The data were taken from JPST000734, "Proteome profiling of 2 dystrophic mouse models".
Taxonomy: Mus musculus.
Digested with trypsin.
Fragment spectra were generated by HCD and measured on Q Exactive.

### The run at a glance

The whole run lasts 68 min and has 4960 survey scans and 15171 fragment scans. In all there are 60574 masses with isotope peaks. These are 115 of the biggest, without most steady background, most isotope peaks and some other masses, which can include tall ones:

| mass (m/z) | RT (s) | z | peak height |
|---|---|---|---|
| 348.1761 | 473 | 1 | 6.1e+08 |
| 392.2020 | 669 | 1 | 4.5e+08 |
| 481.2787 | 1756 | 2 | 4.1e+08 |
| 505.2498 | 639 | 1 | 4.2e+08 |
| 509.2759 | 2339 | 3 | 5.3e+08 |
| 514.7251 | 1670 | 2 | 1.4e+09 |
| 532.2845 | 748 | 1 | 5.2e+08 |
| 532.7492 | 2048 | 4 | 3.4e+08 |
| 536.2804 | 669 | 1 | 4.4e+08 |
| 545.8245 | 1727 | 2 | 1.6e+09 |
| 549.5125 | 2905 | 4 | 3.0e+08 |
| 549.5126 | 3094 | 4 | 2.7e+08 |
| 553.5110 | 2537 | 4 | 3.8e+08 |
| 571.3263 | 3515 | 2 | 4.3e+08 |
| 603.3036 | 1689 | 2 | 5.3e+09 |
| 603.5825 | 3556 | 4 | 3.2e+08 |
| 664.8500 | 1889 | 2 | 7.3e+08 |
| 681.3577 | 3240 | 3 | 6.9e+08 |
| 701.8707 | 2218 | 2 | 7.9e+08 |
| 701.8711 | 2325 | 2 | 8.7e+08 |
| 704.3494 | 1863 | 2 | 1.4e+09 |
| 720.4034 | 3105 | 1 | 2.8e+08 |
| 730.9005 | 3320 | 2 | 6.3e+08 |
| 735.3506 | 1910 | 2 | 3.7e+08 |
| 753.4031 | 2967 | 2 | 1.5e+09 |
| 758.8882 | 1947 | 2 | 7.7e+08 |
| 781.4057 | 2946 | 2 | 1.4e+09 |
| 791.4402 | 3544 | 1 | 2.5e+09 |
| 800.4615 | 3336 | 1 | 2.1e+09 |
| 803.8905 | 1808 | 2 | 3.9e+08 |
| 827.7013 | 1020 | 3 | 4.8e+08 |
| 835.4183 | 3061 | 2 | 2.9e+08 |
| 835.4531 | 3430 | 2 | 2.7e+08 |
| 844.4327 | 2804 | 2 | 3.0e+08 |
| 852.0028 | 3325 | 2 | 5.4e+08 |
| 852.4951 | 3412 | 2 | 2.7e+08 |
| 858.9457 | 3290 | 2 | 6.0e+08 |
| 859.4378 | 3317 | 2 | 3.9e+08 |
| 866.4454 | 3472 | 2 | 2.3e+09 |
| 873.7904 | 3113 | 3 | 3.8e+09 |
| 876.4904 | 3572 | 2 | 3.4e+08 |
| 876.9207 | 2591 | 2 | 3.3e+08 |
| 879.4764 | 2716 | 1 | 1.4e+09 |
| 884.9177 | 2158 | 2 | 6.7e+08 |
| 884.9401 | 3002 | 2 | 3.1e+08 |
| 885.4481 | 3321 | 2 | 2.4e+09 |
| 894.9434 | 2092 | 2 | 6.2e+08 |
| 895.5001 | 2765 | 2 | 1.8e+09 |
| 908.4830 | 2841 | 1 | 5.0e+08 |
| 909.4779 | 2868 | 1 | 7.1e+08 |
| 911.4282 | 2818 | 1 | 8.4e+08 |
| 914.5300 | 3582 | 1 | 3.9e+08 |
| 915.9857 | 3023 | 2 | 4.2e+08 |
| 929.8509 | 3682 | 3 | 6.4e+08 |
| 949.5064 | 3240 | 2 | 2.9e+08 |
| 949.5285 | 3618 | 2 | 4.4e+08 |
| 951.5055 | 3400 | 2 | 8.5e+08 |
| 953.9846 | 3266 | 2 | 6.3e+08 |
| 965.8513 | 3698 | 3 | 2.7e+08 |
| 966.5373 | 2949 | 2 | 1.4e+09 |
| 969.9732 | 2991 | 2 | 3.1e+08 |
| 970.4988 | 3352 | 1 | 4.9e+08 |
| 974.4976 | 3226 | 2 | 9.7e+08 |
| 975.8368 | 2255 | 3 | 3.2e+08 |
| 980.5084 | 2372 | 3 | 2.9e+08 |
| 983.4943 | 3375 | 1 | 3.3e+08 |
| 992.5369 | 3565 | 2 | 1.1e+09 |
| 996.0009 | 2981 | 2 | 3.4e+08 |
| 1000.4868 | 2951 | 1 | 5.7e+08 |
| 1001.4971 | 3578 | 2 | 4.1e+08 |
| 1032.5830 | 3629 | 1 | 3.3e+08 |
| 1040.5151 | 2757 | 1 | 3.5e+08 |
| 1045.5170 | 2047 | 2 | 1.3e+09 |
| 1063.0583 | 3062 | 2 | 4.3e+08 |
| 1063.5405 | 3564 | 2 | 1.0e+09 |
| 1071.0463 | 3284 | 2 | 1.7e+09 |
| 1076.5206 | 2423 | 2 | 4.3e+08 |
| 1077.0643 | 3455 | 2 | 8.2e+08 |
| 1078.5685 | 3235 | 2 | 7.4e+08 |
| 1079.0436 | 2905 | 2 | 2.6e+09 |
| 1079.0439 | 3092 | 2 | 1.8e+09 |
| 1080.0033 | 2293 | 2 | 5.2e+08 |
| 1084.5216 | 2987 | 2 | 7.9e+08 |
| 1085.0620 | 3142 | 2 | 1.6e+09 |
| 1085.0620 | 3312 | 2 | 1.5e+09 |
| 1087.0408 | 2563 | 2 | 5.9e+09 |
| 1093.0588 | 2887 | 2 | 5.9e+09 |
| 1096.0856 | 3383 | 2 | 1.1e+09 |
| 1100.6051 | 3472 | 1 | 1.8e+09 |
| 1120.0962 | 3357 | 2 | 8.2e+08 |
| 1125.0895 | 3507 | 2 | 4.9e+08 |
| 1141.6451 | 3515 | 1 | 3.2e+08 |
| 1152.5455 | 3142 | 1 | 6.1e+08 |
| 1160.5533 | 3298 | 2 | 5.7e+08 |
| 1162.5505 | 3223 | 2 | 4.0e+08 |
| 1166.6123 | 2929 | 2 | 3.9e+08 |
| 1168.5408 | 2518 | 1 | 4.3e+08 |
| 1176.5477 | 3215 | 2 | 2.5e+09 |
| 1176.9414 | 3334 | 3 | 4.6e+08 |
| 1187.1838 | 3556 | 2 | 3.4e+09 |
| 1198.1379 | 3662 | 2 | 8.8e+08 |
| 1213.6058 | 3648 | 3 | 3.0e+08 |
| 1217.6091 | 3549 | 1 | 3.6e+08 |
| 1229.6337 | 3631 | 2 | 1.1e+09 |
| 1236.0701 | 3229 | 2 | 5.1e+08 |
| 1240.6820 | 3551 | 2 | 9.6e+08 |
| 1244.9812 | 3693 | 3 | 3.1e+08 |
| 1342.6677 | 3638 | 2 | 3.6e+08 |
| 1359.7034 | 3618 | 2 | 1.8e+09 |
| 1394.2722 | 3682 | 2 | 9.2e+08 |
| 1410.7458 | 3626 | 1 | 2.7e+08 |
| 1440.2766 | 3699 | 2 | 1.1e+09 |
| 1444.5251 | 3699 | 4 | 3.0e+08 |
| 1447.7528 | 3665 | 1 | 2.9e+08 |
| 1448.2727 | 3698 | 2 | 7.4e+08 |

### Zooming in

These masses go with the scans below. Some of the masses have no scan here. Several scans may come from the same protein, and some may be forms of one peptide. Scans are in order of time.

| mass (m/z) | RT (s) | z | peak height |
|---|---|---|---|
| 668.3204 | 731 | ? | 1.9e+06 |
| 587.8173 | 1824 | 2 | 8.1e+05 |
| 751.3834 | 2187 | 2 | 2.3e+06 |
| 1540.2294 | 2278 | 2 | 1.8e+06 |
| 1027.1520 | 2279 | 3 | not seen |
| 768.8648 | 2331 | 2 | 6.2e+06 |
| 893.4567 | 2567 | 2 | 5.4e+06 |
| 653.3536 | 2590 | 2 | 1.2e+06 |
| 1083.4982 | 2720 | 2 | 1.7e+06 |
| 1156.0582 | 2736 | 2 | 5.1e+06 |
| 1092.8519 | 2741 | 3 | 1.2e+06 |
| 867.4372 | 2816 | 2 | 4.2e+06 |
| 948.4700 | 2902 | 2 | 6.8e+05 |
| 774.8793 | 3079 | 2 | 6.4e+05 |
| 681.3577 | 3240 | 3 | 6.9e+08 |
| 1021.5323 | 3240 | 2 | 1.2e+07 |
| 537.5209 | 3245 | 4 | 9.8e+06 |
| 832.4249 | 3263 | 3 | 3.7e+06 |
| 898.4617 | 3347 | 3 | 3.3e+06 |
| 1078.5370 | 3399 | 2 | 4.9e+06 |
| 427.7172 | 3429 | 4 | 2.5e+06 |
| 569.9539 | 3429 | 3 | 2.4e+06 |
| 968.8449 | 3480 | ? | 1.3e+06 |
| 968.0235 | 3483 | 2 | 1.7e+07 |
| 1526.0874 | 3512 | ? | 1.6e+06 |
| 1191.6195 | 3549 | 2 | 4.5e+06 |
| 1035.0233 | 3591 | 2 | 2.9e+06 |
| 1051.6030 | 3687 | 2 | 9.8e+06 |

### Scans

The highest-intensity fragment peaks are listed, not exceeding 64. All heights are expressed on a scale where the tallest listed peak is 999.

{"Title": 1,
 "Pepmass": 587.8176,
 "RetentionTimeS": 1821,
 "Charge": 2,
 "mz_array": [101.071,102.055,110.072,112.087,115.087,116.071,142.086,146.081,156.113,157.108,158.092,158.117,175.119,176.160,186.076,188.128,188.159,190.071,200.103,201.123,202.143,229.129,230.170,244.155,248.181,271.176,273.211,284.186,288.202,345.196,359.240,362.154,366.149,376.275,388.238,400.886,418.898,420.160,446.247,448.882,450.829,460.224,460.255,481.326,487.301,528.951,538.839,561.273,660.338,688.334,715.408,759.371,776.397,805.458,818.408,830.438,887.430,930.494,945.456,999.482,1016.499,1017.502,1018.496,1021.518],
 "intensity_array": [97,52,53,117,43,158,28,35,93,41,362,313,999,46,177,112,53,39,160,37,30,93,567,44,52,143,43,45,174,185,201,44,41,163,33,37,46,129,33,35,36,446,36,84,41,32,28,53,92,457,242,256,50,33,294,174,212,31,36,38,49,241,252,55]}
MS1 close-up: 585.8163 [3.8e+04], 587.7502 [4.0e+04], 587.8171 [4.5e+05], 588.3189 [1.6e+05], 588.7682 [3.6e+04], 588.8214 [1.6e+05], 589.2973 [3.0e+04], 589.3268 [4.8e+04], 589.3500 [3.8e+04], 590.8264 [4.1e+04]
Rank 1: [+229.1629]-DDEVAQLR
Match probability: 0.98
Explained peaks:
175.119	y1
288.202	y2
487.301	y4
244.155	y4 2+
715.408	y6
830.438	y7
345.196	b1
460.224	b2
688.334	b4
759.371	b5
887.430	b6
157.108	y1-H2O
158.092	y1-NH3
271.176	y2-NH3
561.273	a3
660.338	a4
200.103	internal AQ
101.071	Imm-Q
102.055	Imm-E
112.087	Imm-R-NH3
230.170	intact tag

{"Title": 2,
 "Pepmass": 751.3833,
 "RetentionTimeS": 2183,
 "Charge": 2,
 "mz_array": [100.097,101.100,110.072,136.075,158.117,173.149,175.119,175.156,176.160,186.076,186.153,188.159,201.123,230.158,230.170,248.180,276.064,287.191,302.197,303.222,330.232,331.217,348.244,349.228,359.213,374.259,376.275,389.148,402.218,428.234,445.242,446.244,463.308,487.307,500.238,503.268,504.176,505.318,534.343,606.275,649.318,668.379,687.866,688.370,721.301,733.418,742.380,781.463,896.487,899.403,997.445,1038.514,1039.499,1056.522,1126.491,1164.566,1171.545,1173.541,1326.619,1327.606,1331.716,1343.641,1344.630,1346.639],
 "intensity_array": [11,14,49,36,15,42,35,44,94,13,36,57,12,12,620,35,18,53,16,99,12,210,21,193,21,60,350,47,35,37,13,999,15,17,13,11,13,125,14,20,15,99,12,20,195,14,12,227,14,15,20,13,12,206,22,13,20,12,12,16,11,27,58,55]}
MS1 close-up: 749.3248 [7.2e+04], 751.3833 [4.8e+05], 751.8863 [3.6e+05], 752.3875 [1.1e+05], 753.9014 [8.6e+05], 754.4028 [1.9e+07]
Rank 1: [+229.1629]-TN[+0.9840]C[+57.0215]DLYEK[+229.1629]
Match probability: 0.99
Explained peaks:
376.275	y1
505.318	y2
668.379	y3
781.463	y4
896.487	y5
1056.522	y6
1171.545	y7
331.217	b1
446.244	b2
606.275	b3
721.301	b4
997.445	b6
1126.491	b7
487.307	y2-H2O
1038.514	y6-H2O
1039.499	y6-NH3
428.234	b2-H2O
303.222	a1
742.380	precursor-H2O 2+
276.064	internal N[+0.9840]C[+57.0215]
389.148	internal C[+57.0215]DL
504.176	internal N[+0.9840]C[+57.0215]DL
136.075	Imm-Y
230.170	intact tag

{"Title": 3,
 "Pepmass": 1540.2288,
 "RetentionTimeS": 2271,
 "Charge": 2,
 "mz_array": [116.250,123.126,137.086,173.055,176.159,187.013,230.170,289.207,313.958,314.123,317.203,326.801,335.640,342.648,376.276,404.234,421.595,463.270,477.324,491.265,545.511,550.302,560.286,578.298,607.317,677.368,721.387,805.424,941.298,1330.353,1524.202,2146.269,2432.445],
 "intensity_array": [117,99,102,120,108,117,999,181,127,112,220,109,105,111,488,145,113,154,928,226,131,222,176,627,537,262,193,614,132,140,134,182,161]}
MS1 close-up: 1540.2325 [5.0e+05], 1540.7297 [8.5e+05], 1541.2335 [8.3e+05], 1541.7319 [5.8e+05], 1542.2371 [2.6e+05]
Rank 1: [+229.1629]-SSSSVQLM[+15.9949]ESSESTNTTIEDEDTK[+229.1629]
Match probability: 0.90
Explained peaks:
376.276	y1
477.324	y2
721.387	y4
317.203	b1
404.234	b2
491.265	b3
578.298	b4
677.368	b5
805.424	b6
560.286	b4-H2O
289.207	a1
463.270	a3
550.302	a4
230.170	intact tag

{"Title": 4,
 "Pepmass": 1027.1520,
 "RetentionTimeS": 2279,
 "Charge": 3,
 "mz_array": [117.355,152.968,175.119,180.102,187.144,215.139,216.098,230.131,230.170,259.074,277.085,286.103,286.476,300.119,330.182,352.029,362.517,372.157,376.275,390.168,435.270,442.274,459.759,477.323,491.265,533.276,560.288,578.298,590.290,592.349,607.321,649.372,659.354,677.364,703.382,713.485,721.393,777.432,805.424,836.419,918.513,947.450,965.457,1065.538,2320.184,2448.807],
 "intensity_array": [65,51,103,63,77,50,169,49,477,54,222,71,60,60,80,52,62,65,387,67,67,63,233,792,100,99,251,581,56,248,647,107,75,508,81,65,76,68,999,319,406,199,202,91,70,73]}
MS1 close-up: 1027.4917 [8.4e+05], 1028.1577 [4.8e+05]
The same neutral mass as scan 3, in a different charge state and at about the same time. Recurring here: that scan's b3, b4, b5, b6, y1, y2 and y4.
Rank 1: [+229.1629]-SSSSVQLM[+15.9949]ESSESTNTTIEDEDTK[+229.1629]
Match probability: 0.99
Explained peaks:
376.275	y1
477.323	y2
592.349	y3
721.393	y4
836.419	y5
965.457	y6
491.265	b3
578.298	b4
677.364	b5
805.424	b6
918.513	b7
1065.538	b8
703.382	y4-H2O
947.450	y6-H2O
560.288	b4-H2O
659.354	b5-H2O
649.372	a5
777.432	a6
187.144	internal TI-CO
215.139	internal TI
216.098	internal TN
259.074	internal M[+15.9949]E-H2O
277.085	internal M[+15.9949]E
372.157	internal LM[+15.9949]E-H2O
390.168	internal LM[+15.9949]E
230.170	intact tag

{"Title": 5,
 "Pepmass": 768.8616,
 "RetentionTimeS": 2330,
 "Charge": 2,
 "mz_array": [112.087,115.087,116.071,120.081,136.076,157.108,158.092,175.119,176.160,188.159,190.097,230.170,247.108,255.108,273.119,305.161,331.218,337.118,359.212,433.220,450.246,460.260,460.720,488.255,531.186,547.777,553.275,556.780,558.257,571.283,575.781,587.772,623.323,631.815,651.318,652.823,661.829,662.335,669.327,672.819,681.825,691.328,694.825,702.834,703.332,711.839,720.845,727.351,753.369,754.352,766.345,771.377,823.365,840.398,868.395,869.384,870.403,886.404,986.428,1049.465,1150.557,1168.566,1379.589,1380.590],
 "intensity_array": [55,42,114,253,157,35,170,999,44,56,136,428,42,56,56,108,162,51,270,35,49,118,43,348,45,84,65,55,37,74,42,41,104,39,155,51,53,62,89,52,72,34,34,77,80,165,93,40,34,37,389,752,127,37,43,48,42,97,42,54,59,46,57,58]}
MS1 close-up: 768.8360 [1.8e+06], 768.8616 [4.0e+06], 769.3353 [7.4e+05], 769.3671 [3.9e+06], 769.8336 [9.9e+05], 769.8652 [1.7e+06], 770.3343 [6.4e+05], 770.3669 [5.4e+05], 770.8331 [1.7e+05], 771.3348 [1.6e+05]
Rank 1: [+229.1629]-EEYN[+0.9840]GYTGAFR
Match probability: 0.99
Explained peaks:
175.119	y1
450.246	y4
771.377	y7
886.404	y8
1049.465	y9
359.212	b1
488.255	b2
651.318	b3
766.345	b4
823.365	b5
986.428	b6
157.108	y1-H2O
158.092	y1-NH3
305.161	y2-NH3
433.220	y4-NH3
753.369	y7-H2O
754.352	y7-NH3
868.395	y8-H2O
869.384	y8-NH3
331.218	a1
460.260	a2
623.323	a3
112.087	Imm-R-NH3
120.081	Imm-F
136.076	Imm-Y
230.170	intact tag

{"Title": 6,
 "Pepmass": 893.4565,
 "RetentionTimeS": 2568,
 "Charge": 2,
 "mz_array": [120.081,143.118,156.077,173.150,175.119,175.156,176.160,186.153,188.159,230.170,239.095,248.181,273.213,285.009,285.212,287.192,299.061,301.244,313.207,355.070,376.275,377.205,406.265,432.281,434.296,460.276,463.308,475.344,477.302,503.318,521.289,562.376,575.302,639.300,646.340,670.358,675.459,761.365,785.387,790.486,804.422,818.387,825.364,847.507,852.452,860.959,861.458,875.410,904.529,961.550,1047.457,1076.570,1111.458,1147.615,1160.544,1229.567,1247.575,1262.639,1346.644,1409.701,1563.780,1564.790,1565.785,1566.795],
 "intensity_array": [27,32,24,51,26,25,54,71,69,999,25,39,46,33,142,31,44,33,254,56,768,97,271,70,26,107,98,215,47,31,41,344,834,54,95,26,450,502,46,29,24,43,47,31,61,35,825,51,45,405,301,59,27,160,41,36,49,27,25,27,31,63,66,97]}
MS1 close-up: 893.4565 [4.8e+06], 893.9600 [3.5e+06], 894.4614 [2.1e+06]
Rank 1: [+229.1629]-M[+15.9949]FDADGGGDISVK[+229.1629]
Match probability: 0.99
Explained peaks:
376.275	y1
475.344	y2
562.376	y3
675.459	y4
790.486	y5
847.507	y6
904.529	y7
961.550	y8
1076.570	y9
1147.615	y10
1262.639	y11
1409.701	y12
377.205	b1
639.300	b3
825.364	b5
1111.458	b9
460.276	b2-CH4SO
575.302	b3-CH4SO
646.340	b4-CH4SO
761.365	b5-CH4SO
818.387	b6-CH4SO
875.410	b7-CH4SO
1047.457	b9-CH4SO
1160.544	b10-CH4SO
1247.575	b11-CH4SO
1346.644	b12-CH4SO
861.458	precursor-CH4SO 2+
120.081	Imm-F
230.170	intact tag

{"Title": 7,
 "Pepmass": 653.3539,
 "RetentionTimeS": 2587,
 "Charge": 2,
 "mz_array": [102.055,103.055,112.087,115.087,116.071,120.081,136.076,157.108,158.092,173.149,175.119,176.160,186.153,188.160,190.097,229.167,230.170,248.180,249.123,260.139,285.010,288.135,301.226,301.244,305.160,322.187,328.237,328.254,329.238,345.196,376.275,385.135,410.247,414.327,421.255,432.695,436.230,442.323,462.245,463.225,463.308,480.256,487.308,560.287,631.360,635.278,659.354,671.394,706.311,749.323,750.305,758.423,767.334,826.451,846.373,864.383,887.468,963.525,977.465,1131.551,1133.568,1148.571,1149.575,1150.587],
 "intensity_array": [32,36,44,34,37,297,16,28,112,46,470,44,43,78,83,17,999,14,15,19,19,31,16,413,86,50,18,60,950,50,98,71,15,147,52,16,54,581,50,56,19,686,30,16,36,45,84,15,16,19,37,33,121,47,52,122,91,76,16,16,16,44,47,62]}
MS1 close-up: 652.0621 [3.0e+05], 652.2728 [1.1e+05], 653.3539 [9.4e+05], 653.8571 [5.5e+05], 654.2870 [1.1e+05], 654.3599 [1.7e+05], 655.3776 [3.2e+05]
Rank 1: [+229.1629]-VIPN[+0.9840]GDGTFR
Match probability: 0.90
Explained peaks:
175.119	y1
322.187	y2
480.256	y4
767.334	y7
864.383	y8
432.695	y8 2+
977.465	y9
329.238	b1
442.323	b2
826.451	b6
157.108	y1-H2O
158.092	y1-NH3
305.160	y2-NH3
462.245	y4-H2O
463.225	y4-NH3
635.278	y6-NH3
749.323	y7-H2O
750.305	y7-NH3
846.373	y8-H2O
301.244	a1
414.327	a2
249.123	internal TF
385.135	internal PN[+0.9840]GD
112.087	Imm-R-NH3
120.081	Imm-F
230.170	intact tag

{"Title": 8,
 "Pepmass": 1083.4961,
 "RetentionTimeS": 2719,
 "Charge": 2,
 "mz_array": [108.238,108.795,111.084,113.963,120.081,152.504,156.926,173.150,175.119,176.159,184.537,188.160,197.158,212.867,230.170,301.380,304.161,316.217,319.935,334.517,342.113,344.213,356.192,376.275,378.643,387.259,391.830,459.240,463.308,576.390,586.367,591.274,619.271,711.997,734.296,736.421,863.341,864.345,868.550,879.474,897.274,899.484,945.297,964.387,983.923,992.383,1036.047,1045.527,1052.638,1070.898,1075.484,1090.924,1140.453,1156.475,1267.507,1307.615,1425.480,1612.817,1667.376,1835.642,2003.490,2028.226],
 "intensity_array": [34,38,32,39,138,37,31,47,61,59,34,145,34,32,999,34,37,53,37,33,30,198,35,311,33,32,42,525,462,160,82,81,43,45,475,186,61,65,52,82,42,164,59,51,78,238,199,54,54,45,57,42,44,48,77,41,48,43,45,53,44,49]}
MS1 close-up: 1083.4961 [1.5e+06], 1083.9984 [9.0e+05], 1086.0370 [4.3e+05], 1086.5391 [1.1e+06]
Rank 1: [+229.1629]-NDC[+57.0215]DEEFQYC[+57.0215]LSK[+229.1629]
Match probability: 0.99
Explained peaks:
376.275	y1
463.308	y2
576.390	y3
736.421	y4
899.484	y5
344.213	b1
459.240	b2
619.271	b3
734.296	b4
863.341	b5
992.383	b6
1267.507	b8
316.217	a1
591.274	a3
964.387	a6
120.081	Imm-F
230.170	intact tag
864.345	b5 M+1

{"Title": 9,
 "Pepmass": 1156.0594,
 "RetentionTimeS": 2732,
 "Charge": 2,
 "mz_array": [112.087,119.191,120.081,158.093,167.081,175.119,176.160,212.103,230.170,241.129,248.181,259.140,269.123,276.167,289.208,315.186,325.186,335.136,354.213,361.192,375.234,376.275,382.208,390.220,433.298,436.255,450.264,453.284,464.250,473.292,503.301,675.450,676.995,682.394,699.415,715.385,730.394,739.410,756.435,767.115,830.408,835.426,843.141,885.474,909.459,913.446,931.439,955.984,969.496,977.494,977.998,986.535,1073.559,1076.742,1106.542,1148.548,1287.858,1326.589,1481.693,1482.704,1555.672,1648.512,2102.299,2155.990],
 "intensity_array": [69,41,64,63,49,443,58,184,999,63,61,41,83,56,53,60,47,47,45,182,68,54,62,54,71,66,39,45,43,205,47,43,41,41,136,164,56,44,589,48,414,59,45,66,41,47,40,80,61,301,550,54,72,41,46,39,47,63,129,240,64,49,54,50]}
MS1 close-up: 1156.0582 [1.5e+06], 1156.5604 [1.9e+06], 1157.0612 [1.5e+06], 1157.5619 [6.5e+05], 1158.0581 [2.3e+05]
Rank 1: [+229.1629]-AADK[+100.0160]DTC[+57.0215]FSTEGPNLVTR
Match probability: 0.90
Explained peaks:
175.119	y1
276.167	y2
375.234	y3
699.415	y6
756.435	y7
885.474	y8
986.535	y9
1073.559	y10
1481.693	y13
715.385	b4
830.408	b5
1555.672	b11
158.093	y1-NH3
259.140	y2-NH3
682.394	y6-NH3
739.410	y7-NH3
969.496	y9-NH3
913.446	b6-H2O
269.123	internal GPN
325.186	internal PNL
382.208	internal GPNL
112.087	Imm-R-NH3
120.081	Imm-F
230.170	intact tag

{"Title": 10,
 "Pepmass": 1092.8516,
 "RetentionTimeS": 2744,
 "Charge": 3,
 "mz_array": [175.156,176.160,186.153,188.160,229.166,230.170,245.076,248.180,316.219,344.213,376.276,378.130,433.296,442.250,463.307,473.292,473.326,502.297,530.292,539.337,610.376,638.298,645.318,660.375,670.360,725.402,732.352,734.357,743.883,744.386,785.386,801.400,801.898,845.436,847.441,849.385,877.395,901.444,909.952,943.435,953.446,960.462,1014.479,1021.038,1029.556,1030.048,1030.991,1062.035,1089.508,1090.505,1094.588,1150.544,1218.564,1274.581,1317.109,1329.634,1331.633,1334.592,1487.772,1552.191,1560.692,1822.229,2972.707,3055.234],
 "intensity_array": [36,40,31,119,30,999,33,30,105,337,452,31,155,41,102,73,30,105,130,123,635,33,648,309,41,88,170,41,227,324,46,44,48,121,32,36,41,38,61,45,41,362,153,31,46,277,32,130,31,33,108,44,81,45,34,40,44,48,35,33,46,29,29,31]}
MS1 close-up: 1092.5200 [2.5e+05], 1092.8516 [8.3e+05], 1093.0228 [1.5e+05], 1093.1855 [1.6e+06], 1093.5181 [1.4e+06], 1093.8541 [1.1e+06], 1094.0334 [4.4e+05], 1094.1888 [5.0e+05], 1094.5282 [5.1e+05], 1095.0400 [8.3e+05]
Rank 1: [+229.1629]-NWDSLDEQGVC[+57.0215]AADK[+229.1629]DC[+57.0215]EDAYK[+229.1629]
Match probability: 0.99
Explained peaks:
376.276	y1
539.337	y2
610.376	y3
725.402	y4
1014.479	y6
743.883	y8 2+
801.400	y9 2+
344.213	b1
530.292	b2
645.318	b3
732.352	b4
845.436	b5
960.462	b6
1089.508	b7
1274.581	b9
943.435	b6-NH3
316.219	a1
502.297	a2
245.076	internal DE
473.292	internal DK[+229.1629]
230.170	intact tag
744.386	y8 2+ M+1
801.898	y9 2+ M+1
1090.505	b7 M+1

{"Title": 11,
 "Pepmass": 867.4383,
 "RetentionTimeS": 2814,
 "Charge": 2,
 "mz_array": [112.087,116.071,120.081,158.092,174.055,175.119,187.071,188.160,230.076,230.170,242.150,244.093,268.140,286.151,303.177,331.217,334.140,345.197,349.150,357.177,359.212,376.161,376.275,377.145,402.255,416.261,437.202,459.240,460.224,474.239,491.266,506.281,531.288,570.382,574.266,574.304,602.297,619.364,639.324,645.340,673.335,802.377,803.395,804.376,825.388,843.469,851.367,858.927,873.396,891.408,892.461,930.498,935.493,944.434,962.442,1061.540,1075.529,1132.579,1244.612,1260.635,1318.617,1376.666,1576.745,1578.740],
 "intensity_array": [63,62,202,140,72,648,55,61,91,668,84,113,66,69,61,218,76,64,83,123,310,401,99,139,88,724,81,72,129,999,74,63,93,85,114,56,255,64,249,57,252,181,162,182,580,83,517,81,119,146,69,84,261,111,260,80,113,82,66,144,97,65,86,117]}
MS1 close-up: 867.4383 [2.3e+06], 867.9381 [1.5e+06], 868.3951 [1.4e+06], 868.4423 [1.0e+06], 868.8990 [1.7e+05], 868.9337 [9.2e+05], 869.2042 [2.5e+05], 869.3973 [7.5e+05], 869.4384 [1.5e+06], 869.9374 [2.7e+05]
Rank 1: [+229.1629]-EDQAMSAIQDLQR
Match probability: 0.99
Explained peaks:
175.119	y1
303.177	y2
416.261	y3
531.288	y4
843.469	y7
930.498	y8
1061.540	y9
1132.579	y10
1260.635	y11
359.212	b1
474.239	b2
602.297	b3
673.335	b4
804.376	b5
891.408	b6
962.442	b7
1075.529	b8
1318.617	b10
158.092	y1-NH3
286.151	y2-NH3
873.396	b6-H2O
944.434	b7-H2O
331.217	a1
574.304	a3
645.340	a4
858.927	precursor-NH3 2+
242.150	internal IQ
244.093	internal DQ
357.177	internal IQD
112.087	Imm-R-NH3
230.170	intact tag

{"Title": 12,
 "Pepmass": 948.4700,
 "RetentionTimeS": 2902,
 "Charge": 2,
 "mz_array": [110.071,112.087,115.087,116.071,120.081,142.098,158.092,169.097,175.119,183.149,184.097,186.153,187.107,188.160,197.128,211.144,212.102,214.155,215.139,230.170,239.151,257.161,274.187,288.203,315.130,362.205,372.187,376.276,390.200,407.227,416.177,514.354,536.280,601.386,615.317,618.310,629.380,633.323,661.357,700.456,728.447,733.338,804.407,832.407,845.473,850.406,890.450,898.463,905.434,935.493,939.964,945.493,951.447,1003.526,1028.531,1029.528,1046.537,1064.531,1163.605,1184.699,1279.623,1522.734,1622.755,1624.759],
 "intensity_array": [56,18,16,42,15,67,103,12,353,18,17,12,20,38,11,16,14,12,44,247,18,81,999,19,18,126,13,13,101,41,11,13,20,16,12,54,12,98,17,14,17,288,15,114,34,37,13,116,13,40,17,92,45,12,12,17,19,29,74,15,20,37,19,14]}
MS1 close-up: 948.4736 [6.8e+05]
Rank 1: [+229.1629]-C[+57.0215]K[+100.0160]DVLTGQEFDVR
Match probability: 0.90
Explained peaks:
175.119	y1
274.187	y2
536.280	y4
850.406	y7
951.447	y8
1064.531	y9
1163.605	y10
390.200	b1
618.310	b2
733.338	b3
832.407	b4
945.493	b5
1046.537	b6
1622.755	b11
158.092	y1-NH3
257.161	y2-NH3
372.187	y3-NH3
1028.531	b6-H2O
362.205	a1
804.407	a4
939.964	precursor-NH3 2+
197.128	internal LT-H2O
215.139	internal LT
315.130	internal GQE
416.177	internal TGQE
112.087	Imm-R-NH3
120.081	Imm-F
230.170	intact tag

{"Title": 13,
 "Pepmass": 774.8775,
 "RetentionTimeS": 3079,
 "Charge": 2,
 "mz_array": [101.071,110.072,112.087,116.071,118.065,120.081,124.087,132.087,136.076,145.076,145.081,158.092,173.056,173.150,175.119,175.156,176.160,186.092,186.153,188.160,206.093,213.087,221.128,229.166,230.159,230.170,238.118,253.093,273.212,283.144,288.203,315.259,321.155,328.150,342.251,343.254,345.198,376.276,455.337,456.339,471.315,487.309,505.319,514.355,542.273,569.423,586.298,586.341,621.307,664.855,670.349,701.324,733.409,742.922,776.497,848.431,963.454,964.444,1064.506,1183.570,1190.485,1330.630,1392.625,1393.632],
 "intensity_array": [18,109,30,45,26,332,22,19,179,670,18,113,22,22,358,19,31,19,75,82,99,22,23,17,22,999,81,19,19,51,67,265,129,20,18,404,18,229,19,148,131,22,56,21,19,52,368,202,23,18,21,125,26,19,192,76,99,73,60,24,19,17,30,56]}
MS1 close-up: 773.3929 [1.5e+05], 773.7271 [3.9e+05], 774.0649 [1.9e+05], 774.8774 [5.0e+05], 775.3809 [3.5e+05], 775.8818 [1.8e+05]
Rank 1: [+229.1629]-IQDFN[+0.9840]DTFYR
Match probability: 0.99
Explained peaks:
175.119	y1
586.298	y4
701.324	y5
343.254	b1
471.315	b2
586.341	b3
733.409	b4
848.431	b5
963.454	b6
1064.506	b7
158.092	y1-NH3
321.155	y2-NH3
315.259	a1
101.071	Imm-Q
112.087	Imm-R-NH3
120.081	Imm-F
136.076	Imm-Y
230.170	intact tag

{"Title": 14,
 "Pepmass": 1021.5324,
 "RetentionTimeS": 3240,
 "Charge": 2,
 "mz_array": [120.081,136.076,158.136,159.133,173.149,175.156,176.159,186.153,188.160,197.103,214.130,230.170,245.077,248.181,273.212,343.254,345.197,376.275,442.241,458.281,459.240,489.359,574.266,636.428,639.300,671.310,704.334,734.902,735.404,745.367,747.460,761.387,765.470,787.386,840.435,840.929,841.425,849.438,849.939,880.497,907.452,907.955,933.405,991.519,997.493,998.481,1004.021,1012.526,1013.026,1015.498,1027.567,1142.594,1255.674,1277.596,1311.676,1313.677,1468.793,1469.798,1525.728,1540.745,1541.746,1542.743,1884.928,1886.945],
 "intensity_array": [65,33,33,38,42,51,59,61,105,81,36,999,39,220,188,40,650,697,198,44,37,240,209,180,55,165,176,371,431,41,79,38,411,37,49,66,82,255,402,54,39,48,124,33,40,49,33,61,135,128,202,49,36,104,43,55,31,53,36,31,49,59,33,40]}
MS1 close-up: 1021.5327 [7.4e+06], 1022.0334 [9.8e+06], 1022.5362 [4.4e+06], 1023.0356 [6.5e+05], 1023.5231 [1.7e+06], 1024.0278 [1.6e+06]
Rank 1: [+229.1629]-N[+0.9840]NDGRIDFDEFLK[+229.1629]
Match probability: 0.99
Explained peaks:
376.275	y1
489.359	y2
636.428	y3
765.470	y4
880.497	y5
1027.567	y6
1142.594	y7
1255.674	y8
1468.793	y10
734.902	y10 2+
849.438	y12 2+
345.197	b1
459.240	b2
574.266	b3
787.386	b5
1015.498	b7
1277.596	b9
639.300	b9 2+
747.460	y4-H2O
840.435	y12-H2O 2+
840.929	y12-NH3 2+
997.493	b7-H2O
998.481	b7-NH3
1012.526	precursor-H2O 2+
1013.026	precursor-NH3 2+
214.130	internal GR
245.077	internal DE
442.241	internal DGRI
120.081	Imm-F
230.170	intact tag
735.404	y10 2+ M+1
841.425	y12-NH3 2+ M+1
849.939	y12 2+ M+1
1469.798	y10 M+1

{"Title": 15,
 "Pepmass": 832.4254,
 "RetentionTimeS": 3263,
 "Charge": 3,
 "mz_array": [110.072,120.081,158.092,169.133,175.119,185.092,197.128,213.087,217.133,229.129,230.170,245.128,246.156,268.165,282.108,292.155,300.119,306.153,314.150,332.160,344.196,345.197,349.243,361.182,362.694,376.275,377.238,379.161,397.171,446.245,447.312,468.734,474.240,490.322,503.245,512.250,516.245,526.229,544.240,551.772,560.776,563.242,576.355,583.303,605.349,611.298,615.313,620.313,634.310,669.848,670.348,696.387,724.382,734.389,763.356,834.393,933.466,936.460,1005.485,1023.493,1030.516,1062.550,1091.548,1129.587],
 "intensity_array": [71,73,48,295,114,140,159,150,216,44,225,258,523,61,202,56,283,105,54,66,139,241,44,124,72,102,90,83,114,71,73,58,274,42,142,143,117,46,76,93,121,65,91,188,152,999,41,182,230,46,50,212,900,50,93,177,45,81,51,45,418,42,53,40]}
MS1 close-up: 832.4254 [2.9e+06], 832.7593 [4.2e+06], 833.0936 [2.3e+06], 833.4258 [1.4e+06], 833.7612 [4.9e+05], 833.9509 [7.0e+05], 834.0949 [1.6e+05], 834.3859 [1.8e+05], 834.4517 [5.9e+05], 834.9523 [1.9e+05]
Rank 1: [+229.1629]-DEHIPDSPFVVPVASLSDDAR
Match probability: 0.99
Explained peaks:
175.119	y1
246.156	y2
361.182	y3
563.242	y5
763.356	y7
834.393	y8
933.466	y9
1030.516	y10
1129.587	y11
345.197	b1
474.240	b2
611.298	b3
306.153	b3 2+
724.382	b4
362.694	b4 2+
936.460	b6
468.734	b6 2+
1023.493	b7
512.250	b7 2+
560.776	b8 2+
634.310	b9 2+
158.092	y1-NH3
229.129	y2-NH3
1005.485	b7-H2O
503.245	b7-H2O 2+
551.772	b8-H2O 2+
446.245	a2
583.303	a3
696.387	a4
169.133	internal VP-CO
185.092	internal SP
197.128	internal VP
213.087	internal PD
217.133	internal PF-CO
245.128	internal PF
268.165	internal PVA
282.108	internal PDS-H2O
300.119	internal PDS
314.150	internal SPF-H2O
332.160	internal SPF
344.196	internal PFV
397.171	internal PDSP
544.240	internal PDSPF
110.072	Imm-H
120.081	Imm-F
230.170	intact tag

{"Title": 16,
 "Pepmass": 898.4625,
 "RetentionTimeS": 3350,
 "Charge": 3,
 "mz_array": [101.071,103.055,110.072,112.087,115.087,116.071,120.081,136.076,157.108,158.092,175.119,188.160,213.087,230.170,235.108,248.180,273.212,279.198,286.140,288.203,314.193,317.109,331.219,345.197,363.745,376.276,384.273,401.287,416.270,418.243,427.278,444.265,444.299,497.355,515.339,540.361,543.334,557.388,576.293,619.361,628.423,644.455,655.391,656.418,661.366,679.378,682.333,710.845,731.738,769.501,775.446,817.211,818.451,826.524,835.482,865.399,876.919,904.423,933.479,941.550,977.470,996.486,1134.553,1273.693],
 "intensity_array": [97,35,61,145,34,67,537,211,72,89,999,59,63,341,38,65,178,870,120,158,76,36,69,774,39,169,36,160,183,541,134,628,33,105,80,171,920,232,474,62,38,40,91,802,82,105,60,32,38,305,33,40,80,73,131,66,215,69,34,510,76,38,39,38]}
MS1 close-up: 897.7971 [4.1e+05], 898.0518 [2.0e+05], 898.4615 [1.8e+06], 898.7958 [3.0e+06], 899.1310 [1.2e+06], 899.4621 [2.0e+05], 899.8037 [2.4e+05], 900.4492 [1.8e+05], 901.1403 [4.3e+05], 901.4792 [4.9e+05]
Rank 1: [+229.1629]-DVVILGDFGQGPDSNDYDILRR
Match probability: 0.99
Explained peaks:
175.119	y1
331.219	y2
557.388	y4
279.198	y4 2+
835.482	y6
418.243	y6 2+
576.293	y9 2+
682.333	y11 2+
710.845	y12 2+
876.919	y15 2+
345.197	b1
444.265	b2
543.334	b3
656.418	b4
769.501	b5
826.524	b6
941.550	b7
1273.693	b10
157.108	y1-H2O
158.092	y1-NH3
314.193	y2-NH3
427.278	y3-NH3
540.361	y4-NH3
655.391	y5-NH3
818.451	y6-NH3
933.479	y7-NH3
1134.553	y9-NH3
416.270	a2
515.339	a3
628.423	a4
213.087	internal PD
286.140	internal LGD
317.109	internal DSN
101.071	Imm-Q
112.087	Imm-R-NH3
120.081	Imm-F
136.076	Imm-Y
230.170	intact tag

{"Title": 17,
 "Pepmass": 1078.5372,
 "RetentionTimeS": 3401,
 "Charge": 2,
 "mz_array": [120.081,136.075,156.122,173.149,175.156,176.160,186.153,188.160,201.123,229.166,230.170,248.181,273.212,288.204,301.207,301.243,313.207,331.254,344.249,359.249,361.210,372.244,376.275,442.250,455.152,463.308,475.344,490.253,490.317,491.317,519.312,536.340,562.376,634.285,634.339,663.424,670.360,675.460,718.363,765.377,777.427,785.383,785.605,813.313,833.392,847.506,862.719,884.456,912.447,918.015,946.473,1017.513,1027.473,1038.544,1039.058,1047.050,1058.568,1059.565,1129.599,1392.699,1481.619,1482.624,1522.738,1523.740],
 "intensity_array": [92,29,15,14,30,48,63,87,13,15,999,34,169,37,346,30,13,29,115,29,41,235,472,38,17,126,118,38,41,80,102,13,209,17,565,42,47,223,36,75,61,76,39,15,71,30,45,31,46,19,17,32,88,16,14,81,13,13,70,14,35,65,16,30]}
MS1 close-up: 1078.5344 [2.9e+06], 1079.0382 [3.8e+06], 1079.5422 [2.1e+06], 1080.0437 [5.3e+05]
Relative to scan 6, the neutral mass is about 370.16 Da heavier. Shared peaks include that scan's y1, y2, y3, y4 and y6. Shifted by that mass: that scan's b9 to 1481.619 (b13 here).
Rank 1: [+229.1629]-AAFDMFDAD[-18.0106]GGGDISVK[+229.1629]
Match probability: 0.80
Other contenders: [+229.1629]-AAFDMFDADGGGD[-18.0106]ISVK[+229.1629] [0.05]
These differ only in where the modification sits.
Explained peaks (top candidate):
376.275	y1
475.344	y2
562.376	y3
675.460	y4
847.506	y6
1058.568	y9
1129.599	y10
1522.738	y13
301.207	b1
372.244	b2
519.312	b3
634.339	b4
765.377	b5
912.447	b6
1027.473	b7
1481.619	b13
359.249	y1-NH3
273.212	a1
344.249	a2
491.317	a3
884.456	a6
201.123	internal IS
120.081	Imm-F
230.170	intact tag
1059.565	y9 M+1

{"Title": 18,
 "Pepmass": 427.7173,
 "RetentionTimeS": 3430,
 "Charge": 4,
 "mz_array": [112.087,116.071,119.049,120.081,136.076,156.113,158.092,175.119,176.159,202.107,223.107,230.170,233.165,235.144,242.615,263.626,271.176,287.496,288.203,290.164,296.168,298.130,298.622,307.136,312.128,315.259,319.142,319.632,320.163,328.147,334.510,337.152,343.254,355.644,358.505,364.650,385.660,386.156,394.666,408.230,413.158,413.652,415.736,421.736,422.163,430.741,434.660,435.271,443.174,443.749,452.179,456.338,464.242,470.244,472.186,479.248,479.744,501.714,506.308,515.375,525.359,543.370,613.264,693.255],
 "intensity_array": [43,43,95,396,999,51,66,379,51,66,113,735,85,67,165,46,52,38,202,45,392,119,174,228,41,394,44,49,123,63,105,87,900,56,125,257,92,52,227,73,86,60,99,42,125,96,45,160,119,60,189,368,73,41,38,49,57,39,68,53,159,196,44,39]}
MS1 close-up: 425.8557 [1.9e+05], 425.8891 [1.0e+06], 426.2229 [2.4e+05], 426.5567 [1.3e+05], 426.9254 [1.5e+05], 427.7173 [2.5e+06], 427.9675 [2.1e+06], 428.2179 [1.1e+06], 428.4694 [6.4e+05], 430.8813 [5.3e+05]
Rank 1: [+229.1629]-LLSYVDDEAFIR and a calcium ion in place of two protons (+37.947 Da), position not fixed by the fragments
Match probability: 0.90
Explained peaks:
175.119	y1
288.203	y2
435.271	y3
506.308	y4
394.666	y6 2+
452.179	y7 2+
501.714	y8 2+
343.254	b1
456.338	b2
543.370	b3
158.092	y1-NH3
271.176	y2-NH3
385.660	y6-H2O 2+
386.156	y6-NH3 2+
443.174	y7-H2O 2+
525.359	b3-H2O
315.259	a1
515.375	a3
112.087	Imm-R-NH3
120.081	Imm-F
136.076	Imm-Y
230.170	intact tag

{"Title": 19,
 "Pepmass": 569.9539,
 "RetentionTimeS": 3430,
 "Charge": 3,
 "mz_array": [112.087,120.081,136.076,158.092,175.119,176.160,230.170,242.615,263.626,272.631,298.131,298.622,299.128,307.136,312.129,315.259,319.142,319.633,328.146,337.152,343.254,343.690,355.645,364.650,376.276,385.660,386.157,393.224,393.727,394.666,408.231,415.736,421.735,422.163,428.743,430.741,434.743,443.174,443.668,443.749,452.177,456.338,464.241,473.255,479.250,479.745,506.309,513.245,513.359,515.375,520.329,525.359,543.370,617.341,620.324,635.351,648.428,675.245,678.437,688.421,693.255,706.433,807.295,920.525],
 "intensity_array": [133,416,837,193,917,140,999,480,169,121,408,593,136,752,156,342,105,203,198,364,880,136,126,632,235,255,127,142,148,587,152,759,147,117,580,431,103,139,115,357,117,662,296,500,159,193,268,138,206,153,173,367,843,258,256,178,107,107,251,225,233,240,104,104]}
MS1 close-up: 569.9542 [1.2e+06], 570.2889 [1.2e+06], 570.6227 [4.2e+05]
The same neutral mass as scan 18, in a different charge state and at about the same time. A modification may sit on another residue here, which would move the fragments between the two sites. Shared peaks include scan 18's b1, b2, b3, y1, y4, y6 2+ and y7 2+.
Rank 1: [+229.1629]-LLSYVDDEAFIR, carrying a calcium ion in place of two protons (+37.947 Da) at an undetermined site
Match probability: 0.90
Explained peaks:
175.119	y1
506.309	y4
337.152	y5 2+
394.666	y6 2+
452.177	y7 2+
343.254	b1
456.338	b2
543.370	b3
706.433	b4
920.525	b6
158.092	y1-NH3
328.146	y5-H2O 2+
385.660	y6-H2O 2+
386.157	y6-NH3 2+
443.174	y7-H2O 2+
443.668	y7-NH3 2+
525.359	b3-H2O
688.421	b4-H2O
315.259	a1
515.375	a3
678.437	a4
112.087	Imm-R-NH3
120.081	Imm-F
136.076	Imm-Y
230.170	intact tag

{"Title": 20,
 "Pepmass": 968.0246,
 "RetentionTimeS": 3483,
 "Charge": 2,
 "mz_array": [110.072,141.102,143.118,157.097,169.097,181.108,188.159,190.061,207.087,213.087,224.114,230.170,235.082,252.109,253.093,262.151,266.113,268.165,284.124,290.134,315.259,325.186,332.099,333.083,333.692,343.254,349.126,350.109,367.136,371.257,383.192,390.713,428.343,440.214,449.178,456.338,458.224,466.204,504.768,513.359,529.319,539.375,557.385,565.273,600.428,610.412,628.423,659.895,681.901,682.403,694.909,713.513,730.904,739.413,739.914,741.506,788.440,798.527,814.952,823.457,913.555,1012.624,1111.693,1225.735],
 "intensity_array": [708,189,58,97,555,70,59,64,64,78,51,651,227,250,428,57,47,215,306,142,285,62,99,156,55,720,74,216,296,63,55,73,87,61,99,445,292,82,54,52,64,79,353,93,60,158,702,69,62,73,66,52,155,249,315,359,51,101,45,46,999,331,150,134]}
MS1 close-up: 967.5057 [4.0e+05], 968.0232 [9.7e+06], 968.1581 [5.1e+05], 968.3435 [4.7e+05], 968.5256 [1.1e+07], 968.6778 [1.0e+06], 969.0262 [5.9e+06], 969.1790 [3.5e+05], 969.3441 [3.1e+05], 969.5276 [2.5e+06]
Rank 1: [+229.1629]-LITAIGDVVNHDPAVGD
Match probability: 0.99
Explained peaks:
290.134	y3
458.224	y5
343.254	b1
456.338	b2
557.385	b3
628.423	b4
741.506	b5
798.527	b6
913.555	b7
1012.624	b8
1111.693	b9
1225.735	b10
681.901	b11 2+
739.413	b12 2+
823.457	b14 2+
440.214	y5-H2O
539.375	b3-H2O
610.412	b4-H2O
730.904	b12-NH3 2+
814.952	b14-NH3 2+
315.259	a1
428.343	a2
600.428	a4
713.513	a5
141.102	internal PA-CO
157.097	internal VG
169.097	internal PA
213.087	internal DP
224.114	internal NH-CO
252.109	internal NH
253.093	internal HD
268.165	internal PAV
284.124	internal DPA
325.186	internal PAVG
367.136	internal NHD
383.192	internal DPAV
466.204	internal VNHD
110.072	Imm-H
230.170	intact tag
682.403	b11 2+ M+1
739.914	b12 2+ M+1

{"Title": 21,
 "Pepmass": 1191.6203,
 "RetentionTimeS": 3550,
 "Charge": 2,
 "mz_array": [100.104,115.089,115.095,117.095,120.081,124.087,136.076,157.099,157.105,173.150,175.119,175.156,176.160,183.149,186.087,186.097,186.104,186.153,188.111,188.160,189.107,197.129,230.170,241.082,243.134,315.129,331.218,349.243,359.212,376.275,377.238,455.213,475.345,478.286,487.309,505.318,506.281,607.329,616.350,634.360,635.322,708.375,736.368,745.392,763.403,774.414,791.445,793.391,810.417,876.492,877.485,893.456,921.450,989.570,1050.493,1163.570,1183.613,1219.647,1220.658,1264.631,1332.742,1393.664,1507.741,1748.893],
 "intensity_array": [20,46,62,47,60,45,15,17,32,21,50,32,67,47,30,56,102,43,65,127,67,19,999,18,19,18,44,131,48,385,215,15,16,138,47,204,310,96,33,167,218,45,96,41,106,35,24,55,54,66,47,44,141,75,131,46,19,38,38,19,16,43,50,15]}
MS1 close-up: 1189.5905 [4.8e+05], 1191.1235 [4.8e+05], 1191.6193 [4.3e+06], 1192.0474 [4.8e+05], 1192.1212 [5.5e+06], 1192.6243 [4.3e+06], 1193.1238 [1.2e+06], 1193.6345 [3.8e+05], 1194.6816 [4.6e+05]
Rank 1: [+229.1629]-FEETGQELTELLEEEK[+229.1629]
Match probability: 0.99
Explained peaks:
376.275	y1
505.318	y2
634.360	y3
763.403	y4
876.492	y5
989.570	y6
1332.742	y9
377.238	b1
506.281	b2
635.322	b3
736.368	b4
793.391	b5
921.450	b6
1050.493	b7
1163.570	b8
1264.631	b9
1393.664	b10
487.309	y2-H2O
616.350	y3-H2O
745.392	y4-H2O
349.243	a1
478.286	a2
607.329	a3
708.375	a4
893.456	a6
186.087	internal GQ
243.134	internal EL
315.129	internal GQE
120.081	Imm-F
230.170	intact tag

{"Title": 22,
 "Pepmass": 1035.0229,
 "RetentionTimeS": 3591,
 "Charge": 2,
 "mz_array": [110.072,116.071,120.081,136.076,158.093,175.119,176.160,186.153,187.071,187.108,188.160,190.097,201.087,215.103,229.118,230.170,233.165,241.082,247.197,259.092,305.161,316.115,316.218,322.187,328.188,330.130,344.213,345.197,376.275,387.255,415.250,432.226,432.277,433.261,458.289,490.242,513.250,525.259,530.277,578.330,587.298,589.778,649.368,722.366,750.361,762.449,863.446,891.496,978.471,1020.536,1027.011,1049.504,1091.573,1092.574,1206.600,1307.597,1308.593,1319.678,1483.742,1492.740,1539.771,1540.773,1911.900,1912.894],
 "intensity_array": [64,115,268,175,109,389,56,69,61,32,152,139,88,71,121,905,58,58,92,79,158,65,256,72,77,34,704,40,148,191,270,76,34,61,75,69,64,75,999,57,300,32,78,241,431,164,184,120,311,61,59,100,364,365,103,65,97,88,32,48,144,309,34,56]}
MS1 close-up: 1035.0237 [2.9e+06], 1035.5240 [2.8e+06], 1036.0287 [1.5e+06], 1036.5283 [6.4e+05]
Rank 1: [+229.1629]-NADGYIDAEELAE[+14.0157]IFR
Match probability: 0.90
Explained peaks:
175.119	y1
322.187	y2
578.330	y4
649.368	y5
762.449	y6
891.496	y7
1020.536	y8
1091.573	y9
1206.600	y10
1319.678	y11
1539.771	y13
344.213	b1
415.250	b2
530.277	b3
587.298	b4
750.361	b5
863.446	b6
978.471	b7
1049.504	b8
1307.597	b10
158.093	y1-NH3
305.161	y2-NH3
513.250	b3-NH3
316.218	a1
387.255	a2
722.366	a5
187.071	internal AD
187.108	internal AE[+14.0157]-CO
201.087	internal AE
215.103	internal AE[+14.0157]
229.118	internal ID
241.082	internal EE-H2O
259.092	internal EE
316.115	internal DAE
328.188	internal LAE[+14.0157]
330.130	internal AEE
120.081	Imm-F
136.076	Imm-Y
230.170	intact tag
1092.574	y9 M+1
1308.593	b10 M+1

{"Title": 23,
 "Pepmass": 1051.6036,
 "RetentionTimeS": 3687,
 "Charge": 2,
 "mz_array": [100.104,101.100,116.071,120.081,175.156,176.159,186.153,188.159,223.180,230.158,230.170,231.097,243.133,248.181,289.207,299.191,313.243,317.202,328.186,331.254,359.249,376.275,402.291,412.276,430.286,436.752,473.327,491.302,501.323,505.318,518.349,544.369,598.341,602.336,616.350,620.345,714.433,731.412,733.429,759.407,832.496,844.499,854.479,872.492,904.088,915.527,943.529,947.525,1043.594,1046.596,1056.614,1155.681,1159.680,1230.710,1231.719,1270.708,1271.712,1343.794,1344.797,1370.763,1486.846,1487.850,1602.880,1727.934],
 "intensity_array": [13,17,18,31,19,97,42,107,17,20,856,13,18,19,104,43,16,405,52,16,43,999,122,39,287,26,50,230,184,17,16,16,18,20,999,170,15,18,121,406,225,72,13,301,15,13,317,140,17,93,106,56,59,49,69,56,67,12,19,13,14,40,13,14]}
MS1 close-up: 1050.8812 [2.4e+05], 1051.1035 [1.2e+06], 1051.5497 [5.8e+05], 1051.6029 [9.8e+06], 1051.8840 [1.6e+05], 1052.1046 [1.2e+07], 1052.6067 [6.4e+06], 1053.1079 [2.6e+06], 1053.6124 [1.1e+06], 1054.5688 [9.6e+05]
Rank 1: [+229.1629]-SLADE[+14.0157]LALVDVLEDK[+229.1629]
Match probability: 0.90
Explained peaks:
376.275	y1
491.302	y2
620.345	y3
733.429	y4
832.496	y5
947.525	y6
1046.596	y7
1159.680	y8
1230.710	y9
1343.794	y10
1486.846	y11
317.202	b1
430.286	b2
501.323	b3
616.350	b4
759.407	b5
872.492	b6
943.529	b7
1056.614	b8
1155.681	b9
1270.708	b10
359.249	y1-NH3
602.336	y3-H2O
412.276	b2-H2O
598.341	b4-H2O
854.479	b6-H2O
289.207	a1
402.291	a2
473.327	a3
731.412	a5
844.499	a6
243.133	internal LE
328.186	internal E[+14.0157]LA
230.170	intact tag
1231.719	y9 M+1
1271.712	b10 M+1
1344.797	y10 M+1

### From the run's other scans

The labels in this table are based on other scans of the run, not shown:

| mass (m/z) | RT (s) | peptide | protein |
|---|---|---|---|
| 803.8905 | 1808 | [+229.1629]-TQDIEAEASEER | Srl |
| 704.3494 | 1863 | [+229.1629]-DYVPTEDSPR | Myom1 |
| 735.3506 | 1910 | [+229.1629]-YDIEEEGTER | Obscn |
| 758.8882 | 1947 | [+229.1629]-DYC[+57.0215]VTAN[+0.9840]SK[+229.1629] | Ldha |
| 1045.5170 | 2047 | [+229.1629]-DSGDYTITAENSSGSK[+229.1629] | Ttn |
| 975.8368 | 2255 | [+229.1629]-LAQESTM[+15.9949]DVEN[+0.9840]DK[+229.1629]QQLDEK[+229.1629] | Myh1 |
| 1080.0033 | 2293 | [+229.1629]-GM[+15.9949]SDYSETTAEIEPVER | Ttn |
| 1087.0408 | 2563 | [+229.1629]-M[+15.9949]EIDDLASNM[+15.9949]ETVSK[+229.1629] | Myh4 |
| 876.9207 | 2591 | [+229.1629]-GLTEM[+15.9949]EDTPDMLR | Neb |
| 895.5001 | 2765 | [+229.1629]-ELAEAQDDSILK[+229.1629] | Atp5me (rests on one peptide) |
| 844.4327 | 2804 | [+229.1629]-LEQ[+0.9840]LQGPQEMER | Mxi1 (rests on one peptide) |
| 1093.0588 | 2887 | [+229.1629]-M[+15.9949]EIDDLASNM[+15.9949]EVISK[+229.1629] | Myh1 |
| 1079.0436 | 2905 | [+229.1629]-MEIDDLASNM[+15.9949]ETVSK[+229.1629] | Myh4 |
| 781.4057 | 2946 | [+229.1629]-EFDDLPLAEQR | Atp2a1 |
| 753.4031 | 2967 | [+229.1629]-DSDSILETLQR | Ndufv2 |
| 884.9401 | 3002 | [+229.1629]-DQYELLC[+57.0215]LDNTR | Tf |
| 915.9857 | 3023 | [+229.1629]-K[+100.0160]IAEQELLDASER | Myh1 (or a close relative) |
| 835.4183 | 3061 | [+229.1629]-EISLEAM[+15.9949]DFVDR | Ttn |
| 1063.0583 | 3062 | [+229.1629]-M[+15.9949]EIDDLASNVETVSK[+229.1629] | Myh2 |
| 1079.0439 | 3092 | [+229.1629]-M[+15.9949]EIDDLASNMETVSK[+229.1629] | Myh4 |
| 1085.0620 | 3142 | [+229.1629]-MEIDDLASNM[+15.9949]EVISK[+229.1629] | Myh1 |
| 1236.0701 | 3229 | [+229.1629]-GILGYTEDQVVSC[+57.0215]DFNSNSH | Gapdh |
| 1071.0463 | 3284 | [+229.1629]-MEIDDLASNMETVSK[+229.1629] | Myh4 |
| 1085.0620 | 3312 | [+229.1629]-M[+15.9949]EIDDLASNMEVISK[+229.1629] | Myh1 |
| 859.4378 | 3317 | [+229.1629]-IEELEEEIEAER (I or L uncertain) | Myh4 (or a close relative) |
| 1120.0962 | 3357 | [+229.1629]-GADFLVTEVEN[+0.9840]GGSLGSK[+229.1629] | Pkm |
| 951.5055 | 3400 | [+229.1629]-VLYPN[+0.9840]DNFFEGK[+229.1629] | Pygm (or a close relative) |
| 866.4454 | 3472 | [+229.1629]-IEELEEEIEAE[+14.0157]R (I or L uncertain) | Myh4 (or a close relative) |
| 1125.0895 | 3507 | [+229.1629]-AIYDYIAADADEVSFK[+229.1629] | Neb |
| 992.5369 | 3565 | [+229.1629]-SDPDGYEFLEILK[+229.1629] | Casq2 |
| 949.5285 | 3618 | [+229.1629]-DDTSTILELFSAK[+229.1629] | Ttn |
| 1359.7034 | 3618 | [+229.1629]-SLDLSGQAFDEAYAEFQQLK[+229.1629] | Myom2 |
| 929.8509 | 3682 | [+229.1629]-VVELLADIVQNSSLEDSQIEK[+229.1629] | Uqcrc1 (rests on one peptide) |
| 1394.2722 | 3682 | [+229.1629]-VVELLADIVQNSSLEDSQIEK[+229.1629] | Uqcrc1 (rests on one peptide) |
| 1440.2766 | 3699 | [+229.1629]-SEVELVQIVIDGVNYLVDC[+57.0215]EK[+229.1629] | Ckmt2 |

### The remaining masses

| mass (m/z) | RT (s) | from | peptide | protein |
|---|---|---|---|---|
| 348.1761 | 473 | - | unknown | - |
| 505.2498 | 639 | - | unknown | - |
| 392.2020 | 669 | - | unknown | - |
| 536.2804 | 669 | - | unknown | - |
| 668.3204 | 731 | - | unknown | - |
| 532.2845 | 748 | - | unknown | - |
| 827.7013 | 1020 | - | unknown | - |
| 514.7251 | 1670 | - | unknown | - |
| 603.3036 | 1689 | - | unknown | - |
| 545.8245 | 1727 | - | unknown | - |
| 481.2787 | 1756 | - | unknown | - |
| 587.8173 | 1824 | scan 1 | [+229.1629]-DDEVAQLR | Ldhb |
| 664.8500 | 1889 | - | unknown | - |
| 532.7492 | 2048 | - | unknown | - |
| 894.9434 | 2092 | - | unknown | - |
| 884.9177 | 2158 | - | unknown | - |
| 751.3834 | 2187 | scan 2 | [+229.1629]-TN[+0.9840]C[+57.0215]DLYEK[+229.1629] | Alb |
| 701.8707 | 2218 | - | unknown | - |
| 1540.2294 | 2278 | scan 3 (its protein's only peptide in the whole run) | [+229.1629]-SSSSVQLM[+15.9949]ESSESTNTTIEDEDTK[+229.1629] | Camk2a (rests on one peptide) |
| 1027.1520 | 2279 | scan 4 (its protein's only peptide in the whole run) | [+229.1629]-SSSSVQLM[+15.9949]ESSESTNTTIEDEDTK[+229.1629] | Camk2a (rests on one peptide) |
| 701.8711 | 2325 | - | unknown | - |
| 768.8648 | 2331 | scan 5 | [+229.1629]-EEYN[+0.9840]GYTGAFR | Tf |
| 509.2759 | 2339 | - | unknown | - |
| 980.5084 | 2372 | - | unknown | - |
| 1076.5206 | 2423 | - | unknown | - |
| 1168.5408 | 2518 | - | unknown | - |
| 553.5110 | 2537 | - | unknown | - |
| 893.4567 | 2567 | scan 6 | [+229.1629]-M[+15.9949]FDADGGGDISVK[+229.1629] | Tnnc2 |
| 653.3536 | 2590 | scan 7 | [+229.1629]-VIPN[+0.9840]GDGTFR | Flnc |
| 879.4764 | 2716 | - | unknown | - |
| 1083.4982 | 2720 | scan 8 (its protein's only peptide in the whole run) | [+229.1629]-NDC[+57.0215]DEEFQYC[+57.0215]LSK[+229.1629] | Pla2g12a (rests on one peptide) |
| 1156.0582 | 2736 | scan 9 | [+229.1629]-AADK[+100.0160]DTC[+57.0215]FSTEGPNLVTR | Alb |
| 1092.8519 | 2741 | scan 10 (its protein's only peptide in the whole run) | [+229.1629]-NWDSLDEQGVC[+57.0215]AADK[+229.1629]DC[+57.0215]EDAYK[+229.1629] | Trmu (rests on one peptide) |
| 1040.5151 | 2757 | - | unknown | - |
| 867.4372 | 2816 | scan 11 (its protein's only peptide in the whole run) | [+229.1629]-EDQAMSAIQDLQR | Myoc (rests on one peptide) |
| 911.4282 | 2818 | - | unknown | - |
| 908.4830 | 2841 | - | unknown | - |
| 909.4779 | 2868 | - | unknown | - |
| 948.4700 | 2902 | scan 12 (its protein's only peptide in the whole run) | [+229.1629]-C[+57.0215]K[+100.0160]DVLTGQEFDVR | Gpd2 (rests on one peptide) |
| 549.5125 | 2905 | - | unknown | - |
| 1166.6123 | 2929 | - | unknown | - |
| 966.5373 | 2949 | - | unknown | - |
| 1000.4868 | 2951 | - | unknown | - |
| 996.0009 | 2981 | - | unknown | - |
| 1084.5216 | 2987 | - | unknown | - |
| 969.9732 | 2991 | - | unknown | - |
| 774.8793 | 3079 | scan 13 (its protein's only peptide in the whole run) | [+229.1629]-IQDFN[+0.9840]DTFYR | Uba3 (rests on one peptide) |
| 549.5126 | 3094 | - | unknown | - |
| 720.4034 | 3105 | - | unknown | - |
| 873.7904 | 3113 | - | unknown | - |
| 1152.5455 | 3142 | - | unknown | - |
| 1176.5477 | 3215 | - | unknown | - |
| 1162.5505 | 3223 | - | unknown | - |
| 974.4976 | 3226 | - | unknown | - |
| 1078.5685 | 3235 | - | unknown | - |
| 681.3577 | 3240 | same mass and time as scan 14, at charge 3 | [+229.1629]-N[+0.9840]NDGRIDFDEFLK[+229.1629] | Tnnc2 |
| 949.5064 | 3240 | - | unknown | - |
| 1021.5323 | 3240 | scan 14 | [+229.1629]-N[+0.9840]NDGRIDFDEFLK[+229.1629] | Tnnc2 |
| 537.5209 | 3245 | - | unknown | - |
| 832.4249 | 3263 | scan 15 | [+229.1629]-DEHIPDSPFVVPVASLSDDAR | Flnc |
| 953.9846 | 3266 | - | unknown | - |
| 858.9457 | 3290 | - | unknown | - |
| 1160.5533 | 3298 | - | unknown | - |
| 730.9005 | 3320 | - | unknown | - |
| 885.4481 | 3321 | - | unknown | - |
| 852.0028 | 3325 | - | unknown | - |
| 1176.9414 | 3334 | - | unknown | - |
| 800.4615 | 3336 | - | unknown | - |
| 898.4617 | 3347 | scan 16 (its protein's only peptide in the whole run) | [+229.1629]-DVVILGDFGQGPDSNDYDILRR | Eepd1 (rests on one peptide) |
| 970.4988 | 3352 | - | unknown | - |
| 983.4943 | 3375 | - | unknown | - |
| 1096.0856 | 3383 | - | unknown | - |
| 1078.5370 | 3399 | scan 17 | [+229.1629]-AAFDMFDAD[-18.0106]GGGDISVK[+229.1629] (site uncertain) | Tnnc2 |
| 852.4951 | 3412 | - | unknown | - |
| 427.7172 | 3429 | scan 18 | [+229.1629]-LLSYVDDEAFIR with a calcium ion in place of two protons (+37.947 Da); the site is not settled | Pygm |
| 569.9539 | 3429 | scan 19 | [+229.1629]-LLSYVDDEAFIR plus a calcium ion in place of two protons (+37.947 Da), site not determined | Pygm |
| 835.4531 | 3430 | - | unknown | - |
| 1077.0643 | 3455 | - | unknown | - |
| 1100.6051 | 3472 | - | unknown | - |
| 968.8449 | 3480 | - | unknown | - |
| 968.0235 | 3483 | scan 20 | [+229.1629]-LITAIGDVVNHDPAVGD | Pygm |
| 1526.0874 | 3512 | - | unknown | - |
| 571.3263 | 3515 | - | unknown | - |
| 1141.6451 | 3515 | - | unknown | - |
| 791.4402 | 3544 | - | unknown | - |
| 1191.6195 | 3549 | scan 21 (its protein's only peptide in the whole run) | [+229.1629]-FEETGQELTELLEEEK[+229.1629] | Arl3 (rests on one peptide) |
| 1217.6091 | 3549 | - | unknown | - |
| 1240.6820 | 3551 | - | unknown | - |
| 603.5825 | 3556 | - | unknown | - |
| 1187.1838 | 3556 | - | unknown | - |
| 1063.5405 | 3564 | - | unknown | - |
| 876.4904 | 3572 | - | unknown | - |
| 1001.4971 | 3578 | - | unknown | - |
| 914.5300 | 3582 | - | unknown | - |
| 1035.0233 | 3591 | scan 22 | [+229.1629]-NADGYIDAEELAE[+14.0157]IFR | Tnnc2 |
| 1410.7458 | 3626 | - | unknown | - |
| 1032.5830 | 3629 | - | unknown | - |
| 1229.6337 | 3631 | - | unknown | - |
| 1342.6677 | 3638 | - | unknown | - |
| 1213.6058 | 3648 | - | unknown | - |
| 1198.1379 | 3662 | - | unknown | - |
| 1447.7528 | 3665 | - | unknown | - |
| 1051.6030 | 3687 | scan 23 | [+229.1629]-SLADE[+14.0157]LALVDVLEDK[+229.1629] | Ldhb |
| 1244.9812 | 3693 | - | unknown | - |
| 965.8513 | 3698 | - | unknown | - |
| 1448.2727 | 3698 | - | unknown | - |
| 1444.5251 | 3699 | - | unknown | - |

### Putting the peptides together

- Scans 1 and 23: 2 peptides of L-lactate dehydrogenase B chain (Ldhb, P16125). These scans cover residues 44-58 and 311-318 of its 334 residues.
- Scans 2 and 9: 2 peptides of Albumin (Alb, P07724). These scans cover residues 414-421 and 585-602 of its 608 residues.
- Scans 6, 14, 17 and 22: 4 peptides of Troponin C, skeletal muscle (Tnnc2, P20801). These scans cover residues 22-38, 106-121 and 142-154 of its 160 residues.
- Scans 7 and 15: 2 peptides of Filamin-C (Flnc, Q8VHX6). These scans cover residues 719-728 and 2390-2410 of its 2726 residues.
- Scans 18, 19 and 20: 2 peptides of Glycogen phosphorylase, muscle form (Pygm, Q9WUB3). These scans cover residues 522-533 and 623-639 of its 842 residues.